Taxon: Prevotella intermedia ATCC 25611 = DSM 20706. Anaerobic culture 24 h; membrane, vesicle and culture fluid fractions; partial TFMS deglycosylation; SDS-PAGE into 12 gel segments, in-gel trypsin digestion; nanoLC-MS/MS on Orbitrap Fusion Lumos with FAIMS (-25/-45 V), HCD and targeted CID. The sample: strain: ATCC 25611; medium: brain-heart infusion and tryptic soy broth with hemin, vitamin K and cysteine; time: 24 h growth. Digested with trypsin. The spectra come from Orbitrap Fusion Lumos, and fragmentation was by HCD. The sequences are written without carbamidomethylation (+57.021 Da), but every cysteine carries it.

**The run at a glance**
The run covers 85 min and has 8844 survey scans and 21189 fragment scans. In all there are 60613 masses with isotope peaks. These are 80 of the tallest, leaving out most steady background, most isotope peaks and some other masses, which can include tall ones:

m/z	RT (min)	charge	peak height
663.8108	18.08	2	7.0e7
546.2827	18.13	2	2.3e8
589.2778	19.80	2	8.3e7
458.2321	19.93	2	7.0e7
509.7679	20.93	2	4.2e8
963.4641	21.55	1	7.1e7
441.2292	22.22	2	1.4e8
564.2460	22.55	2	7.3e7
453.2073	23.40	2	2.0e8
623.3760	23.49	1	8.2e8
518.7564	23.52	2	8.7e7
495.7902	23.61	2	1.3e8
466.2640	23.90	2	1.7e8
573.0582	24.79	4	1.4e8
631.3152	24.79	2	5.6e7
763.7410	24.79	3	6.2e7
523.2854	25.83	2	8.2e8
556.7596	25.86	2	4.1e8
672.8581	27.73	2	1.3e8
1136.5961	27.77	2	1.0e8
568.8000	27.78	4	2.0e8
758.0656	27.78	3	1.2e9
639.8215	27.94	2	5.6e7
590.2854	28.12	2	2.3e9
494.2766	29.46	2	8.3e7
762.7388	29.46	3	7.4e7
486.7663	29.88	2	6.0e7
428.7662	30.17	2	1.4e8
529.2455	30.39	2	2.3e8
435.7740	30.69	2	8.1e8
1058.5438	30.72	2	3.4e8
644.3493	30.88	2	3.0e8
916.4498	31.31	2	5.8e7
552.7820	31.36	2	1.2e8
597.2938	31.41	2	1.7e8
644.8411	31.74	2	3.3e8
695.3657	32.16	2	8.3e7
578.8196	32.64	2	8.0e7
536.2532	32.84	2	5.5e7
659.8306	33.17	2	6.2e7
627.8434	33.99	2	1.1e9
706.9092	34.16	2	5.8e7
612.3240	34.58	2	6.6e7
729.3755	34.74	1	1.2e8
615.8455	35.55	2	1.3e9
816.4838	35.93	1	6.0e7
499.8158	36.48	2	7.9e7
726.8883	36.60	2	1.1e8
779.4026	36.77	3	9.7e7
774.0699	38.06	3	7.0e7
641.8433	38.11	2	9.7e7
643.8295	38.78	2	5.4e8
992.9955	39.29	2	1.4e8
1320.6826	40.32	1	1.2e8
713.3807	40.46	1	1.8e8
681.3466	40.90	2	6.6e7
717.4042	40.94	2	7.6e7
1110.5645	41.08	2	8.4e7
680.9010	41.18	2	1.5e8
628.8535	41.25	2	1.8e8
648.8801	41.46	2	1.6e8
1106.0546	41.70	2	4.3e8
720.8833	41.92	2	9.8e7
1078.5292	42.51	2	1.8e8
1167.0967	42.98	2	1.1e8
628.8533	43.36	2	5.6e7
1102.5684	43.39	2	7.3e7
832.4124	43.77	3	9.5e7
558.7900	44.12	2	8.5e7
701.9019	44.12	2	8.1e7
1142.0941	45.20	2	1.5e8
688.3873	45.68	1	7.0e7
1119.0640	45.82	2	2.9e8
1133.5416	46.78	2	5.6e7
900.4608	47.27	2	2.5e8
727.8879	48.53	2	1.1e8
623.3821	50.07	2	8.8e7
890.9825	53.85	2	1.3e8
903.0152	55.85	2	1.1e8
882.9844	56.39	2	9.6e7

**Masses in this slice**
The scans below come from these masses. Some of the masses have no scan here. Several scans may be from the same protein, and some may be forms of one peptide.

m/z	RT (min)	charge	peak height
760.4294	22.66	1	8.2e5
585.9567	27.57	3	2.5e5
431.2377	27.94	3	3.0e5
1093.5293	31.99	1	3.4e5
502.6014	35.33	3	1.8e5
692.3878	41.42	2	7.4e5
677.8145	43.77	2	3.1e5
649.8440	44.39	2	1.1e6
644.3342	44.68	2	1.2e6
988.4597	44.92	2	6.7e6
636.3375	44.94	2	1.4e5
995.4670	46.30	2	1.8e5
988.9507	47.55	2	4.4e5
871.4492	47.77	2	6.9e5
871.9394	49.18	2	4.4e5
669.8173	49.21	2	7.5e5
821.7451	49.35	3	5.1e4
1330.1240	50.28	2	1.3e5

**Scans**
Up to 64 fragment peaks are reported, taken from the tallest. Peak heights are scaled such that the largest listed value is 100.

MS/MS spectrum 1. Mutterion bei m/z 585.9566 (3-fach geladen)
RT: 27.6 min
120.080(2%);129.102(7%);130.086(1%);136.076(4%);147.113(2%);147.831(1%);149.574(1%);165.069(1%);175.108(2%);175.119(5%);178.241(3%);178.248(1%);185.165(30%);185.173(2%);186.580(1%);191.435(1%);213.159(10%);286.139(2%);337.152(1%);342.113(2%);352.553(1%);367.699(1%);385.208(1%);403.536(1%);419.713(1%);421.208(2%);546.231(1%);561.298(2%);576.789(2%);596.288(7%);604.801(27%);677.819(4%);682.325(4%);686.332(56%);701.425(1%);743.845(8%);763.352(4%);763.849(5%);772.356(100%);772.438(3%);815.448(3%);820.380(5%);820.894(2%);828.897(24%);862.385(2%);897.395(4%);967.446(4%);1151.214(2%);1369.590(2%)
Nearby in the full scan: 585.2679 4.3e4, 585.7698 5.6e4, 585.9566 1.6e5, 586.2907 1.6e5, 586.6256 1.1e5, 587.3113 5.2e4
Annotation: y1 +R 175.119; y6 682.325; y7(2+) +R 419.713; y10(2+) +PCL 604.801; y11(2+) +Y 686.332; y12(2+) +D 743.845; y13(2+) +G 772.356; y14(2+) +L 828.897; b2 +VL 213.159; b4 +GD 385.208; y10-17(2+) 596.288; y11-17(2+) 677.819; y13-18(2+) 763.352; y13-17(2+) 763.849; y14-17(2+) 820.380; a2 185.165; internal-LGD 286.139; Y immonium 136.076
Sequence: VLGDYPCLRPHSGER
Confidence: 99%
From: Adhesin (CUB97_05085, A0A2M8M8Y7)

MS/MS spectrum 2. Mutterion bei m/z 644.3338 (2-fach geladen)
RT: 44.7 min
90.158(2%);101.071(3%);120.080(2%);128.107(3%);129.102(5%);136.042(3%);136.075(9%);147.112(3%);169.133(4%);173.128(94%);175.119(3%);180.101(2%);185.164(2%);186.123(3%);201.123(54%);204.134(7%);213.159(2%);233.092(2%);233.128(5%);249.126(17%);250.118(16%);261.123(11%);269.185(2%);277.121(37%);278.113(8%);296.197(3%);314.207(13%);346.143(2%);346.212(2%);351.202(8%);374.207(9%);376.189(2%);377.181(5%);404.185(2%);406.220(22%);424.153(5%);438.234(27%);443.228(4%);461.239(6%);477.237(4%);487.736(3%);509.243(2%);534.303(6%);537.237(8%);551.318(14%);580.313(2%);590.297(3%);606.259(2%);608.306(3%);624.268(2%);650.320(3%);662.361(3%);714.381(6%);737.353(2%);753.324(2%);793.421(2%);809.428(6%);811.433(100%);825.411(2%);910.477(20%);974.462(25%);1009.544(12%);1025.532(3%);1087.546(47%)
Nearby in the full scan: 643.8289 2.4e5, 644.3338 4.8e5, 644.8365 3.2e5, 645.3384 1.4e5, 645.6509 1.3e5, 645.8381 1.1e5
Annotation: y1 +K 147.112; y2 +G 204.134; y3 +F 351.202; y4 +S 438.234; y5 +I 551.318; y6 +Y 714.381; y7 +P 811.433; y7(2+) 406.220; y8 +M[Dioxidation] 974.462; y8(2+) 487.736; y9 +L 1087.546; b2 +TV 201.123; b3 +L 314.207; b4 +M[Dioxidation] 477.237; b6 +PY 737.353; y1-18 129.102; y2-18 186.123; y7-18 793.421; b3-18 296.197; a2 173.128; internal-VL-28 185.164; internal-VL 213.159; internal-PY-28 233.128; internal-LM[Dioxidation]-28 249.126; internal-PY 261.123; internal-LM[Dioxidation] 277.121; internal-PYI 374.207; internal-VLM[Dioxidation] 376.189; internal-M[Dioxidation]PY 424.153; internal-PYIS 461.239; internal-LM[Dioxidation]PY 537.237; internal-PYISF 608.306; F immonium 120.080; Y immonium 136.075
Sequence: TVLM[Dioxidation]PYISFGK
Confidence: 90%
From: Outer membrane protein beta-barrel domain-containing protein (CTM62_06595, A0A2D3L758)

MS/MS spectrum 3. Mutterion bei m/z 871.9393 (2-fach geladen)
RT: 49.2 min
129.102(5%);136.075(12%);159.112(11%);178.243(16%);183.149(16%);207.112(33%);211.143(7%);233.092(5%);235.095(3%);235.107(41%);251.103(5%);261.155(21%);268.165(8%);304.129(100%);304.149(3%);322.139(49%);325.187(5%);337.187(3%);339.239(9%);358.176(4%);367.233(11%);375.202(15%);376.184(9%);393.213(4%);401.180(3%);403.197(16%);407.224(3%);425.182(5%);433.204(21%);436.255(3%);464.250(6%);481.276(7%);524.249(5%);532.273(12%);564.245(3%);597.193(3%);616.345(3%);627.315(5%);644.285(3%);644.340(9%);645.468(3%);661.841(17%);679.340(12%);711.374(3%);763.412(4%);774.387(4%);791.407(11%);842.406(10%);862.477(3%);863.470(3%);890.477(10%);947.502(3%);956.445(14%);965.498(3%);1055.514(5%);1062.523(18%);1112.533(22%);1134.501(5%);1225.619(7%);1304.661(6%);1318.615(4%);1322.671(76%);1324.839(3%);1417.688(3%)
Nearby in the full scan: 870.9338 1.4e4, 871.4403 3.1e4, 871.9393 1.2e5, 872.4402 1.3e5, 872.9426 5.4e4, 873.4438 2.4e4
Annotation: y2 +NK 261.155; y3 +N[Deamidated] 376.184; y4 +G 433.204; y5 +V 532.273; y6 +F 679.340; y7 +Y 842.406; y8 +N 956.445; y9 +V 1055.514; y10 +G 1112.533; y11 +L 1225.619; y12 +P 1322.671; y12(2+) 661.841; y13(2+) +V 711.374; b2 +AY 235.107; b3 +S 322.139; y1-18 129.102; b3-18 304.129; b4-18 403.197; a2 207.112; internal-PL-28 183.149; internal-PL 211.143; internal-YS-18 233.092; internal-YS 251.103; internal-PLG 268.165; internal-VPLG 367.233; internal-NYF 425.182; internal-PLGVN 481.276; internal-VNYF 524.249; internal-PLGVNY 644.340; Y immonium 136.075
Sequence: AYSVPLGVNYFVGN[Deamidated]NK
Confidence: 95%
From: Outer membrane protein beta-barrel domain-containing protein (CTM62_06595, A0A2D3L758)

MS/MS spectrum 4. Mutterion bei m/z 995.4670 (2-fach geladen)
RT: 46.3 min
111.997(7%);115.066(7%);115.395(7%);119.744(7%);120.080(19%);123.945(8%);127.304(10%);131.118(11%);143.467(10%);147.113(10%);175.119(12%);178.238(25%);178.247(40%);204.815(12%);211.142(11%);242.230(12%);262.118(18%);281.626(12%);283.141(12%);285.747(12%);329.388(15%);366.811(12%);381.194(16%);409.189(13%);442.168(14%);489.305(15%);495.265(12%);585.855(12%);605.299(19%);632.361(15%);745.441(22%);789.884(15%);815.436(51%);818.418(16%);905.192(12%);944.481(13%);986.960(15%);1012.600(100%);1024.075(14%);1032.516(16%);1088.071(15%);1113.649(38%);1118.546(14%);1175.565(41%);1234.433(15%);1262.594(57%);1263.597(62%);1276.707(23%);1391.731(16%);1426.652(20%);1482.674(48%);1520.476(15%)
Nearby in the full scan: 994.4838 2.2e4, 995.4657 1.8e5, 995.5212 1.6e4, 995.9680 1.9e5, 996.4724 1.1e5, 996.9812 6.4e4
Annotation: no ion series assigned
Sequence: unidentified

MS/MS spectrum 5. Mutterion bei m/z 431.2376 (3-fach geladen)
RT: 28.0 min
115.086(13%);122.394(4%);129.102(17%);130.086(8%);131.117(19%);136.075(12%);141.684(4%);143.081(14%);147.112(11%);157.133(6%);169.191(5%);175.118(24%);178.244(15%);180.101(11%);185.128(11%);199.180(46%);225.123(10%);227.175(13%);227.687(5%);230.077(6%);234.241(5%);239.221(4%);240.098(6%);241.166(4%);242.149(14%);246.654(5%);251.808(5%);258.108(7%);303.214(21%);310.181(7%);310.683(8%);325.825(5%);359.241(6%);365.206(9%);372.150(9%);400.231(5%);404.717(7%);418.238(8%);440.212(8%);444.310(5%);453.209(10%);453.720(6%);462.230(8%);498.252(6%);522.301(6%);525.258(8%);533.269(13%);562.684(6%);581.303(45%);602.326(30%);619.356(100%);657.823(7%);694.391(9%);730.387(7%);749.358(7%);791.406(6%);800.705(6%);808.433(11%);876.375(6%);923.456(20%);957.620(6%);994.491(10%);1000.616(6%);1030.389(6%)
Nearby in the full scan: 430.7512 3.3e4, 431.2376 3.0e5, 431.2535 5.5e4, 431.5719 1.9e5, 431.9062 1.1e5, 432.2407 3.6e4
Annotation: y1 +K 147.112; y2 +R 303.214; y3 +D 418.238; y4 +Y 581.303; y5 +I 694.391; y6 +N 808.433; y6(2+) 404.717; y7 +D 923.456; y7(2+) 462.230; y8 +A 994.491; y9(2+) +A 533.269; b2 +II 227.175; y1-18 129.102; y1-17 130.086; y3-18 400.231; y6-17 791.406; y7-17(2+) 453.720; a2 199.180; internal-AAD 258.108; internal-AADN 372.150; Y immonium 136.075
Sequence: IIAADNIYDRK
Confidence: 99%
From: Outer membrane protein beta-barrel domain-containing protein (CTM62_06595, A0A2D3L758)

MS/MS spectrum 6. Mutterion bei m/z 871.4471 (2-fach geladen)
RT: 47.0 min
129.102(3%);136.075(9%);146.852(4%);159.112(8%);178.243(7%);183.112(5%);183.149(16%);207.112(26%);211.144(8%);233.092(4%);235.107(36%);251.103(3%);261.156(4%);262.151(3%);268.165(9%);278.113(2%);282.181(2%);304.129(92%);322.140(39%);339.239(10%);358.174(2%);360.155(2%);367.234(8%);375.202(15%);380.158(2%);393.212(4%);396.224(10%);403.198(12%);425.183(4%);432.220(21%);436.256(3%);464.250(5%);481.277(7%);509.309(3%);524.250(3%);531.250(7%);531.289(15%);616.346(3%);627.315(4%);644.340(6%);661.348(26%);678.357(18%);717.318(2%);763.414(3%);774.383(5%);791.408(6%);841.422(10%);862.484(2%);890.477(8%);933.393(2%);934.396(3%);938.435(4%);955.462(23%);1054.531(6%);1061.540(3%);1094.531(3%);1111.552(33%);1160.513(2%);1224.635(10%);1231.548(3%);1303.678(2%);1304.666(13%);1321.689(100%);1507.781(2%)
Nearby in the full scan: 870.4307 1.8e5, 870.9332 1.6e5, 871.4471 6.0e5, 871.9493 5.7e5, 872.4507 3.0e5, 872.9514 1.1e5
Relative to scan 3, the neutral mass is about 0.98 Da lighter. Shared peaks include that scan's b2, b3 and y2. Moved by the same mass: scan 3's y3 to 375.202, y4 to 432.220, y5 to 531.289, y6 to 678.357, y7 to 841.422.
Annotation: y2 +NK 261.156; y3 +N 375.202; y4 +G 432.220; y5 +V 531.289; y6 +F 678.357; y7 +Y 841.422; y8 +N 955.462; y9 +V 1054.531; y10 +G 1111.552; y11 +L 1224.635; y12 +P 1321.689; y12(2+) 661.348; y14 +SV 1507.781; b2 +AY 235.107; b3 +S 322.140; y1-18 129.102; y3-17 358.174; y8-17 938.435; y10-17 1094.531; y12-17 1304.666; b3-18 304.129; b4-18 403.198; a2 207.112; internal-PL-28 183.149; internal-PL 211.144; internal-YS-18 233.092; internal-YS 251.103; internal-PLG 268.165; internal-NY 278.113; internal-VPLG 367.234; internal-NYF 425.183; internal-PLGVN 481.277; internal-VNYF 524.250; internal-PLGVNY 644.340; Y immonium 136.075
Sequence: AYSVPLGVNYFVGNNK
Confidence: 99%
From: Outer membrane protein beta-barrel domain-containing protein (CTM62_06595, A0A2D3L758)

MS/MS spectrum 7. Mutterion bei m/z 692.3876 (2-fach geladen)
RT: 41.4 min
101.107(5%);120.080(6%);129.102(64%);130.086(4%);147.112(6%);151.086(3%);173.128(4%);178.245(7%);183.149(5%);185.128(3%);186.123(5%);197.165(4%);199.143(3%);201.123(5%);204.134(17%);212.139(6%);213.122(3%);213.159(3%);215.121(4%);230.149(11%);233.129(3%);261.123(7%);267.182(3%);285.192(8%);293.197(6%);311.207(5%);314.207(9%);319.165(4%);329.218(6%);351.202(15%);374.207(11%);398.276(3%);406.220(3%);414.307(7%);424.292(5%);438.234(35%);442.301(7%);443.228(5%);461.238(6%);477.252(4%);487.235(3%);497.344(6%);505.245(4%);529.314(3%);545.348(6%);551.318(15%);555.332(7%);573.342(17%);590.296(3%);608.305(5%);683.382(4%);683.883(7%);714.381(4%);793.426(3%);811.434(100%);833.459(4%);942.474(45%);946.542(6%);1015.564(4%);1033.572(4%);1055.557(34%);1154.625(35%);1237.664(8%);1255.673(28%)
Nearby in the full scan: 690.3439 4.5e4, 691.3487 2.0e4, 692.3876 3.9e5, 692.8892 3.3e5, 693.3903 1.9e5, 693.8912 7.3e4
Relative to scan 2, the neutral mass is about 96.11 Da heavier. Recurring here: that scan's y1, y2, y3, y4, y5, y6, y7 and y7(2+). Moved by the same mass: scan 2's b4 to 573.342 (b5 here), b6 to 833.459 (b7 here).
Annotation: y1 +K 147.112; y2 +G 204.134; y3 +F 351.202; y4 +S 438.234; y5 +I 551.318; y6 +Y 714.381; y7 +P 811.434; y7(2+) 406.220; y8 +M 942.474; y9 +L 1055.557; y10 +V 1154.625; y11 +T 1255.673; b2 +KT 230.149; b3 +V 329.218; b4 +L 442.301; b5 +M 573.342; b7 +PY 833.459; b8 +I 946.542; b9 +S 1033.572; b11 +FG 1237.664; y1-18 129.102; y1-17 130.086; y2-18 186.123; y7-18 793.426; b2-18 212.139; b2-17 213.122; b3-18 311.207; b4-18 424.292; b5-18 555.332; b9-18 1015.564; a1 101.107; a4 414.307; a5 545.348; precursor-18(2+) 683.382; internal-TV-28 173.128; internal-TV 201.123; internal-VL 213.159; internal-PY-28 233.129; internal-PY 261.123; internal-TVL 314.207; internal-PYI 374.207; internal-PYIS 461.238; internal-LMPY 505.245; internal-PYISF 608.305; F immonium 120.080; precursor-18(2+) iso1 683.883
Sequence: KTVLMPYISFGK
Confidence: 99%
From: Outer membrane protein beta-barrel domain-containing protein (CTM62_06595, A0A2D3L758)

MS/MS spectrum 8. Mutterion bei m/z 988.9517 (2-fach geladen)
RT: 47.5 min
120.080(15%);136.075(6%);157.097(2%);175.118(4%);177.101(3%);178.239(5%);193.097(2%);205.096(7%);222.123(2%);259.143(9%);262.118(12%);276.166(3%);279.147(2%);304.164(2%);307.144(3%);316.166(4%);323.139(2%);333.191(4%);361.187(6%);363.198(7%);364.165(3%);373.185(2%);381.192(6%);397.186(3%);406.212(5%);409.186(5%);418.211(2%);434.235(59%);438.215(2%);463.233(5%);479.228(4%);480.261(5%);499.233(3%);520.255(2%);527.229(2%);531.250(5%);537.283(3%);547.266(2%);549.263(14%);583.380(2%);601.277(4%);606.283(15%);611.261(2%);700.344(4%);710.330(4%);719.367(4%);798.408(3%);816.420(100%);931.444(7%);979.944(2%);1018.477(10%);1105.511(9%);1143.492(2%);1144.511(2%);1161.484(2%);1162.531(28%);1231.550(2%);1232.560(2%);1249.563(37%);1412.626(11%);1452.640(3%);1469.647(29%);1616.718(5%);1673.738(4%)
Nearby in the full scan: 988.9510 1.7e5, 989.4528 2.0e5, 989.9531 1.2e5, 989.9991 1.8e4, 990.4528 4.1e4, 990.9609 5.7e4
Annotation: y1 +R 175.118; y2 +T 276.166; y3 +S 363.198; y4 +A 434.235; y5 +N[Deamidated] 549.263; y6 +G 606.283; y7 +L 719.367; y8 +P 816.420; y9 +D 931.444; y10 +S 1018.477; y11 +S 1105.511; y12 +G 1162.531; y13 +S 1249.563; y14 +Y 1412.626; y15 +G 1469.647; y16 +F 1616.718; y17 +G 1673.738; b2 +VG 157.097; b3 +F 304.164; b4 +G 361.187; b12 1161.484; y2-17 259.143; y5-18 531.250; y8-18 798.408; y12-18 1144.511; y13-18 1231.550; b6-18 547.266; b7-18 710.330; a4 333.191; precursor-18(2+) 979.944; internal-GF-28 177.101; internal-GF 205.096; internal-GFG 262.118; internal-GFGF 409.186; F immonium 120.080; Y immonium 136.075; y13-18 iso1 1232.560
Sequence: VGFGFGYSGSSDPLGN[Deamidated]ASTR
Confidence: 99%
From: Outer membrane protein beta-barrel domain-containing protein (CTM62_06595, A0A2D3L758)

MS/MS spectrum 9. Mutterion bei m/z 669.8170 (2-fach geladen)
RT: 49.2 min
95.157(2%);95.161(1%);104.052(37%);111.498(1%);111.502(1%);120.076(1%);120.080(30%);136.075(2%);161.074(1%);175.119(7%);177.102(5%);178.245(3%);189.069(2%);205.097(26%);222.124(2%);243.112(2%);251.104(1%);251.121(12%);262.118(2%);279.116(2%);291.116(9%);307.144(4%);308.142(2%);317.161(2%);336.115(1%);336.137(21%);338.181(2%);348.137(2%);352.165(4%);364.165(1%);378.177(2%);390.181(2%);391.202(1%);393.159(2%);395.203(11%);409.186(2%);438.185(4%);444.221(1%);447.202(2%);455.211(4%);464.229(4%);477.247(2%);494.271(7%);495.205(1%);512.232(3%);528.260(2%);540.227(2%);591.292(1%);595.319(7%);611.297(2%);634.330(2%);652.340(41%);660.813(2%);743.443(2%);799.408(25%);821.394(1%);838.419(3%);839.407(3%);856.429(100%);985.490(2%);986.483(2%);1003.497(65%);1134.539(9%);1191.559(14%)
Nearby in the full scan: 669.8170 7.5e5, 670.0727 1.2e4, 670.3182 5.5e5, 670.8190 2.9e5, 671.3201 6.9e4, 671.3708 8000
Annotation: y1 +R 175.119; y2 +Y 338.181; y3 +G 395.203; y4 +V 494.271; y5 +T 595.319; y6 +G 652.340; y7 +F 799.408; y8 +G 856.429; y9 +F 1003.497; y10 +M 1134.539; y11 +G 1191.559; b2 +FG 205.097; b3 +M 336.137; b5 +FG 540.227; y3-17 378.177; y4-17 477.247; y6-18 634.330; y7-18(2+) 391.202; y8-18 838.419; y8-17 839.407; y9-18 985.490; a2 177.102; a3 308.142; a5 512.232; precursor-18(2+) 660.813; internal-GM-28 161.074; internal-GM 189.069; internal-MF-28 251.121; internal-GFG 262.118; internal-MF 279.116; internal-FGF 352.165; internal-GMFG 393.159; internal-FGFG 409.186; M immonium 104.052; F immonium 120.080; Y immonium 136.075
Sequence: FGMFGFGTVGYR
Confidence: 99%
From: Outer membrane protein beta-barrel domain-containing protein (CTM62_06595, A0A2D3L758)

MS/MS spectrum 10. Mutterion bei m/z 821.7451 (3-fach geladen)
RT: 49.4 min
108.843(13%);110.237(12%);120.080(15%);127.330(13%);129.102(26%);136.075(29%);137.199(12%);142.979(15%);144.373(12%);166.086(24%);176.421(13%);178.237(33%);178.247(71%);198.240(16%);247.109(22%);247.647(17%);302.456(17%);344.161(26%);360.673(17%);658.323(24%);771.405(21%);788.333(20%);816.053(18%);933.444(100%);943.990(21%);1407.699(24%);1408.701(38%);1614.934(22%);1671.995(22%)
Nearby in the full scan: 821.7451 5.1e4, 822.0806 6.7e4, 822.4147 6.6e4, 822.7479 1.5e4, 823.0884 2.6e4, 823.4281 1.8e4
Annotation: y7 933.444; y11 1407.699; b2 +VM[Oxidation] 247.109; b6 658.323; b7 +L 771.405; y1-18 129.102; F immonium 120.080; Y immonium 136.075; y11 iso1 1408.701
Sequence: VM[Oxidation]SPNILVGEPYTLPFEEHFK
Confidence: 90%
From: Adhesin (CUB97_05085, A0A2M8M8Y7)

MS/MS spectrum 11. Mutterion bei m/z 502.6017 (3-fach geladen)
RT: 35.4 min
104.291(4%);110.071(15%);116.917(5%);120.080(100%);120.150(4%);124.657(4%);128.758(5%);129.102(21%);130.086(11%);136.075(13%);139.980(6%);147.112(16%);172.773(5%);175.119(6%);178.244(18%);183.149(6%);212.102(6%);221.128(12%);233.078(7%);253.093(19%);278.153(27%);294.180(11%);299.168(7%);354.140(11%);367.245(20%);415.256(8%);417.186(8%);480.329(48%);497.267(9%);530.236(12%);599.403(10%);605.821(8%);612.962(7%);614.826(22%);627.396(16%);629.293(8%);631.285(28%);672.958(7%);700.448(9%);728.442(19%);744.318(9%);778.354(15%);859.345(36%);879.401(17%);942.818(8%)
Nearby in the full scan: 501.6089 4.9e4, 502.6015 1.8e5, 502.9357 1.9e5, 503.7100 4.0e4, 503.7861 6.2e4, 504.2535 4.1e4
Annotation: y1 +K 147.112; y2 +M 278.153; y4 +HD 530.236; y5 +T 631.285; y6 +F 778.354; y7 +T 879.401; b3 +RPL 367.245; b4 +I 480.329; b5 +F 627.396; b6 +T 728.442; b10(2+) 614.826; y1-18 129.102; y1-17 130.086; b3-18(2+) 175.119; b10-18(2+) 605.821; a5 599.403; a6 700.448; internal-HD 253.093; internal-THD 354.140; H immonium 110.071; F immonium 120.080
Sequence: RPLIFTFTHDMK
Confidence: 99%
From: Uncharacterized protein (CTI18_06255, A0A2G8IBR2)

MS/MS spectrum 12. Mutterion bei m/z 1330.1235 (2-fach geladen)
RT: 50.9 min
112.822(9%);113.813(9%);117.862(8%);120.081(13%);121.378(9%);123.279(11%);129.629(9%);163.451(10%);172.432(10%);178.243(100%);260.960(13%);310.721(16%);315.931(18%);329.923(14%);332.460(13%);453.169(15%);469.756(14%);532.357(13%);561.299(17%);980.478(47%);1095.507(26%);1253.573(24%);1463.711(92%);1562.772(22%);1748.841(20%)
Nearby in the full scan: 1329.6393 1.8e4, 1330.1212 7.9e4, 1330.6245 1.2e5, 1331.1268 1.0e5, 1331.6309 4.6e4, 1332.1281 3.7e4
Annotation: y5 561.299; y9 980.478; y10 +N[Deamidated] 1095.507; y12 +AS 1253.573; y14 +PL 1463.711; y15 +V 1562.772; F immonium 120.081
Sequence: TVFFDNMGNAVPLASN[Deamidated]GSQFSAQQK
Confidence: 90%
From: Gliding motility protein GldM (CTM58_06745, A0A2G9IHS1)

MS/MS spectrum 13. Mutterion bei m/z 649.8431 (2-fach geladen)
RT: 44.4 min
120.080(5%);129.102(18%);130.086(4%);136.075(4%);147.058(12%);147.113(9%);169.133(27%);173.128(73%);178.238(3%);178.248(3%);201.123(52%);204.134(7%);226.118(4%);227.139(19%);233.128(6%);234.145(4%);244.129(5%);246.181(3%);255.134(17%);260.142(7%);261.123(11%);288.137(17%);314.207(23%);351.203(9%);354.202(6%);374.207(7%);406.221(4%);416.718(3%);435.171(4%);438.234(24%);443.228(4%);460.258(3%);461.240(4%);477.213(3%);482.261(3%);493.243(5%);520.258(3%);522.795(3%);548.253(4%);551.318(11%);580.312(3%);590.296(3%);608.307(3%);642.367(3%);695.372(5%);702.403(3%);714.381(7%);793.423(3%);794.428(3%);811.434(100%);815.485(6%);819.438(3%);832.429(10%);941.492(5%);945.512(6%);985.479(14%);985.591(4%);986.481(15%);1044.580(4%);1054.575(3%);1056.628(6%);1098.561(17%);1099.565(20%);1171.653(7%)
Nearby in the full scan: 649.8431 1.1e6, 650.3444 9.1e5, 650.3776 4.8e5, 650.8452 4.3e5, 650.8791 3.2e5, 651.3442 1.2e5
Annotation: no ion series assigned
Sequence: no peptide assigned

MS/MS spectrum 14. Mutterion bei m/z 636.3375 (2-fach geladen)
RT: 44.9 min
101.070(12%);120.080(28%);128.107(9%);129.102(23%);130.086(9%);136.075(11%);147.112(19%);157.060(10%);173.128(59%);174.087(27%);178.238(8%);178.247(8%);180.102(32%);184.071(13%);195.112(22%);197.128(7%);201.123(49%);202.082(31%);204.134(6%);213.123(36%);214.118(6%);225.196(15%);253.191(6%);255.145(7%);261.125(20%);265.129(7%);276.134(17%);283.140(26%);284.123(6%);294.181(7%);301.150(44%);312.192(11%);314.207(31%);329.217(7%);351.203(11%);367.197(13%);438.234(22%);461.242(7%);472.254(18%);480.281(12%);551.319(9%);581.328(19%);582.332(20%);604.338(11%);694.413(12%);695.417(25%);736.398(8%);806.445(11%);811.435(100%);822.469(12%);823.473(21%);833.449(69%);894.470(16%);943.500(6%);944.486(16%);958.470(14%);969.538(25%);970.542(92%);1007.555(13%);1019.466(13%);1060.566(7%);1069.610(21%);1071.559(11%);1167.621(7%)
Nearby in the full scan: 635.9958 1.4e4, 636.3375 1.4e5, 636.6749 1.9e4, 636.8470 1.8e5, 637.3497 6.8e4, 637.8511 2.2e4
Compared with scan 2, the neutral mass is about 15.99 Da lighter. Recurring here: scan 2's b2, b3, y1, y2, y3, y4, y5 and y7. Moved by the same mass: that scan's b4 to 461.242, y8 to 958.470, y9 to 1071.559.
Annotation: y1 +K 147.112; y2 +G 204.134; y3 +F 351.203; y4 +S 438.234; y5 +I 551.319; y7 +PY 811.435; y8 +M[Oxidation] 958.470; y9 +L 1071.559; b2 +TV 201.123; b3 +L 314.207; b4 +M[Oxidation] 461.242; y1-18 129.102; y1-17 130.086; y8-64 894.470; y9-64 1007.555; a2 173.128; precursor-64(2+) 604.338; F immonium 120.080; Y immonium 136.075
Sequence: TVLM[Oxidation]PYISFGK
Confidence: 99%
From: Outer membrane protein beta-barrel domain-containing protein (CTM62_06595, A0A2D3L758)
Likely interfering peptide: NSVFQITLGYK (2+, m/z 635.34): b2 202.082; b3 301.150; y3 367.197; y4 480.281; y5 581.328; y6 694.413; y7 822.469; y8 969.538

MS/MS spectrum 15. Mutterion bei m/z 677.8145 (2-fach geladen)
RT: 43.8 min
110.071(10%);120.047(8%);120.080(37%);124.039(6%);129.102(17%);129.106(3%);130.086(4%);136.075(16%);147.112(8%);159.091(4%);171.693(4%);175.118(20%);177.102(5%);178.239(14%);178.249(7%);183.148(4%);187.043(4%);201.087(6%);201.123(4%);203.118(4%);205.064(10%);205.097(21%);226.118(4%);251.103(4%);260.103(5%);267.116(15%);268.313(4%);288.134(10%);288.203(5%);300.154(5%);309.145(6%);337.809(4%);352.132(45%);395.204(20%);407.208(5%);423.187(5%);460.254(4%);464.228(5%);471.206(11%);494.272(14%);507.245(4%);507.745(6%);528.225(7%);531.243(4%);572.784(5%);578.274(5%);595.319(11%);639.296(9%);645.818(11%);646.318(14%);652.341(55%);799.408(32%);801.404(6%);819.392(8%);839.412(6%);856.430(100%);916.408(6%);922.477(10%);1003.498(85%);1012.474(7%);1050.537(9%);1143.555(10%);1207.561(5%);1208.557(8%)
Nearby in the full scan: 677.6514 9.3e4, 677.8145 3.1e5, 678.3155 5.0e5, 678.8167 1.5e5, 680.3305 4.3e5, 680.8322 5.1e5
Relative to scan 9, this peptide measures about 15.99 Da heavier. Shared peaks include that scan's y1, y3, y4, y5, y6, y7, y8 and y9. Shifted by that mass: scan 9's b3 to 352.132, y11 to 1207.561.
Annotation: y1 +R 175.118; y3 +GY 395.204; y4 +V 494.272; y5 +T 595.319; y6 +G 652.341; y7 +F 799.408; y8 +G 856.430; y9 +F 1003.498; y11 +GM[Oxidation] 1207.561; b2 +FG 205.097; b3 +M[Oxidation] 352.132; y11-64 1143.555; b3-64 288.134; b6-64 639.296; a2 177.102; precursor-64(2+) 645.818; internal-TV 201.123; internal-GM[Oxidation] 205.064; F immonium 120.080; Y immonium 136.075; precursor-64(2+) iso1 646.318
Sequence: FGM[Oxidation]FGFGTVGYR
Confidence: 99%
From: Outer membrane protein beta-barrel domain-containing protein (CTM62_06595, A0A2D3L758)

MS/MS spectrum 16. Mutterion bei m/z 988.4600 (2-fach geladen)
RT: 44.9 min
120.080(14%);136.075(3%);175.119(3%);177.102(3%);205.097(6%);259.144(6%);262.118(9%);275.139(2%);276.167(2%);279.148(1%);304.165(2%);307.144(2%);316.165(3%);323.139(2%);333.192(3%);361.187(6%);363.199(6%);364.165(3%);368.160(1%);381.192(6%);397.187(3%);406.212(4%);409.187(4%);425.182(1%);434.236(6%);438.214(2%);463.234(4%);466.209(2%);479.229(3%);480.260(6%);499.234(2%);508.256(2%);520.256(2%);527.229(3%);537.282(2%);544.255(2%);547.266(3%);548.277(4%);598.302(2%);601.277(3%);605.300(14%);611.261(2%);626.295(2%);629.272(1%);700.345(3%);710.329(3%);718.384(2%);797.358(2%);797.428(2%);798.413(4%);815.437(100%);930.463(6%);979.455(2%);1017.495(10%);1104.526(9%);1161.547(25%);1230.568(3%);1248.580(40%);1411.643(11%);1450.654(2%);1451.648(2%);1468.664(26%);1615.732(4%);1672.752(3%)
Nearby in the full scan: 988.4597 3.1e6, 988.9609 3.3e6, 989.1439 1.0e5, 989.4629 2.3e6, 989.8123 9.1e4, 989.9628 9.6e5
Compared with scan 8, the neutral mass is about 0.98 Da lighter. Recurring here: that scan's b3, b4, y1, y2, y3 and y4. Shifted by that mass: scan 8's y5 to 548.277, y6 to 605.300, y7 to 718.384, y8 to 815.437, y9 to 930.463.
Annotation: y1 +R 175.119; y2 +T 276.167; y3 +S 363.199; y4 +A 434.236; y5 +N 548.277; y6 +G 605.300; y7 +L 718.384; y8 +P 815.437; y9 +D 930.463; y10 +S 1017.495; y11 +S 1104.526; y12 +G 1161.547; y13 +S 1248.580; y14 +Y 1411.643; y15 +G 1468.664; y16 +F 1615.732; y17 +G 1672.752; b3 +VGF 304.165; b4 +G 361.187; b5 +F 508.256; y8-18 797.428; y8-17 798.413; y11-17(2+) 544.255; y13-18 1230.568; y15-18 1450.654; y15-17 1451.648; b6-18 547.266; b7-18 710.329; b8-18 797.358; a4 333.192; a5 480.260; precursor-18(2+) 979.455; internal-GF-28 177.102; internal-GF 205.097; internal-GFG 262.118; internal-FGY 368.160; internal-GFGF 409.187; internal-GFGY 425.182; F immonium 120.080; Y immonium 136.075
Sequence: VGFGFGYSGSSDPLGNASTR
Confidence: 99%
From: Outer membrane protein beta-barrel domain-containing protein (CTM62_06595, A0A2D3L758)

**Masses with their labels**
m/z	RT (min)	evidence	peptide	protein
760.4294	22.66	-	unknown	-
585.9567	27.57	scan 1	VLGDYPCLRPHSGER	Adhesin (A0A2M8M8Y7)
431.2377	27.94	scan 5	IIAADNIYDRK	Outer membrane protein beta-barrel domain-containing protein (A0A2D3L758)
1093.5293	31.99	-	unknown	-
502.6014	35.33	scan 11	RPLIFTFTHDMK	Uncharacterized protein (A0A2G8IBR2)
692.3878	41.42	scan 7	KTVLMPYISFGK	Outer membrane protein beta-barrel domain-containing protein (A0A2D3L758)
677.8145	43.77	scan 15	FGM[Oxidation]FGFGTVGYR	Outer membrane protein beta-barrel domain-containing protein (A0A2D3L758)
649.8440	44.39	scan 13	unknown	-
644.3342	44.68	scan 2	TVLM[Dioxidation]PYISFGK	Outer membrane protein beta-barrel domain-containing protein (A0A2D3L758)
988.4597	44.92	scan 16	VGFGFGYSGSSDPLGNASTR	Outer membrane protein beta-barrel domain-containing protein (A0A2D3L758)
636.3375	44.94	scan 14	TVLM[Oxidation]PYISFGK	Outer membrane protein beta-barrel domain-containing protein (A0A2D3L758)
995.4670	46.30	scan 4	unknown	-
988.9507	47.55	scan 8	VGFGFGYSGSSDPLGN[Deamidated]ASTR	Outer membrane protein beta-barrel domain-containing protein (A0A2D3L758)
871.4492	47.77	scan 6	AYSVPLGVNYFVGNNK	Outer membrane protein beta-barrel domain-containing protein (A0A2D3L758)
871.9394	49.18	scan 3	AYSVPLGVNYFVGN[Deamidated]NK	Outer membrane protein beta-barrel domain-containing protein (A0A2D3L758)
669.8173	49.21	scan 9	FGMFGFGTVGYR	Outer membrane protein beta-barrel domain-containing protein (A0A2D3L758)
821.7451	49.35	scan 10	VM[Oxidation]SPNILVGEPYTLPFEEHFK	Adhesin (A0A2M8M8Y7)
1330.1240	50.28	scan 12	TVFFDNMGNAVPLASN[Deamidated]GSQFSAQQK	Gliding motility protein GldM (A0A2G9IHS1)

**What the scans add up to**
- Scans 1 and 10: 2 peptides of Adhesin (CUB97_05085, A0A2M8M8Y7). These scans cover residues 452-472 and 820-834 of its 1055 residues.
- Scans 2, 3, 5, 6, 7, 8, 9, 14, 15 and 16: 6 peptides of Outer membrane protein beta-barrel domain-containing protein (CTM62_06595, A0A2D3L758). These scans cover residues 74-109, 157-168 and 186-207 of its 209 residues.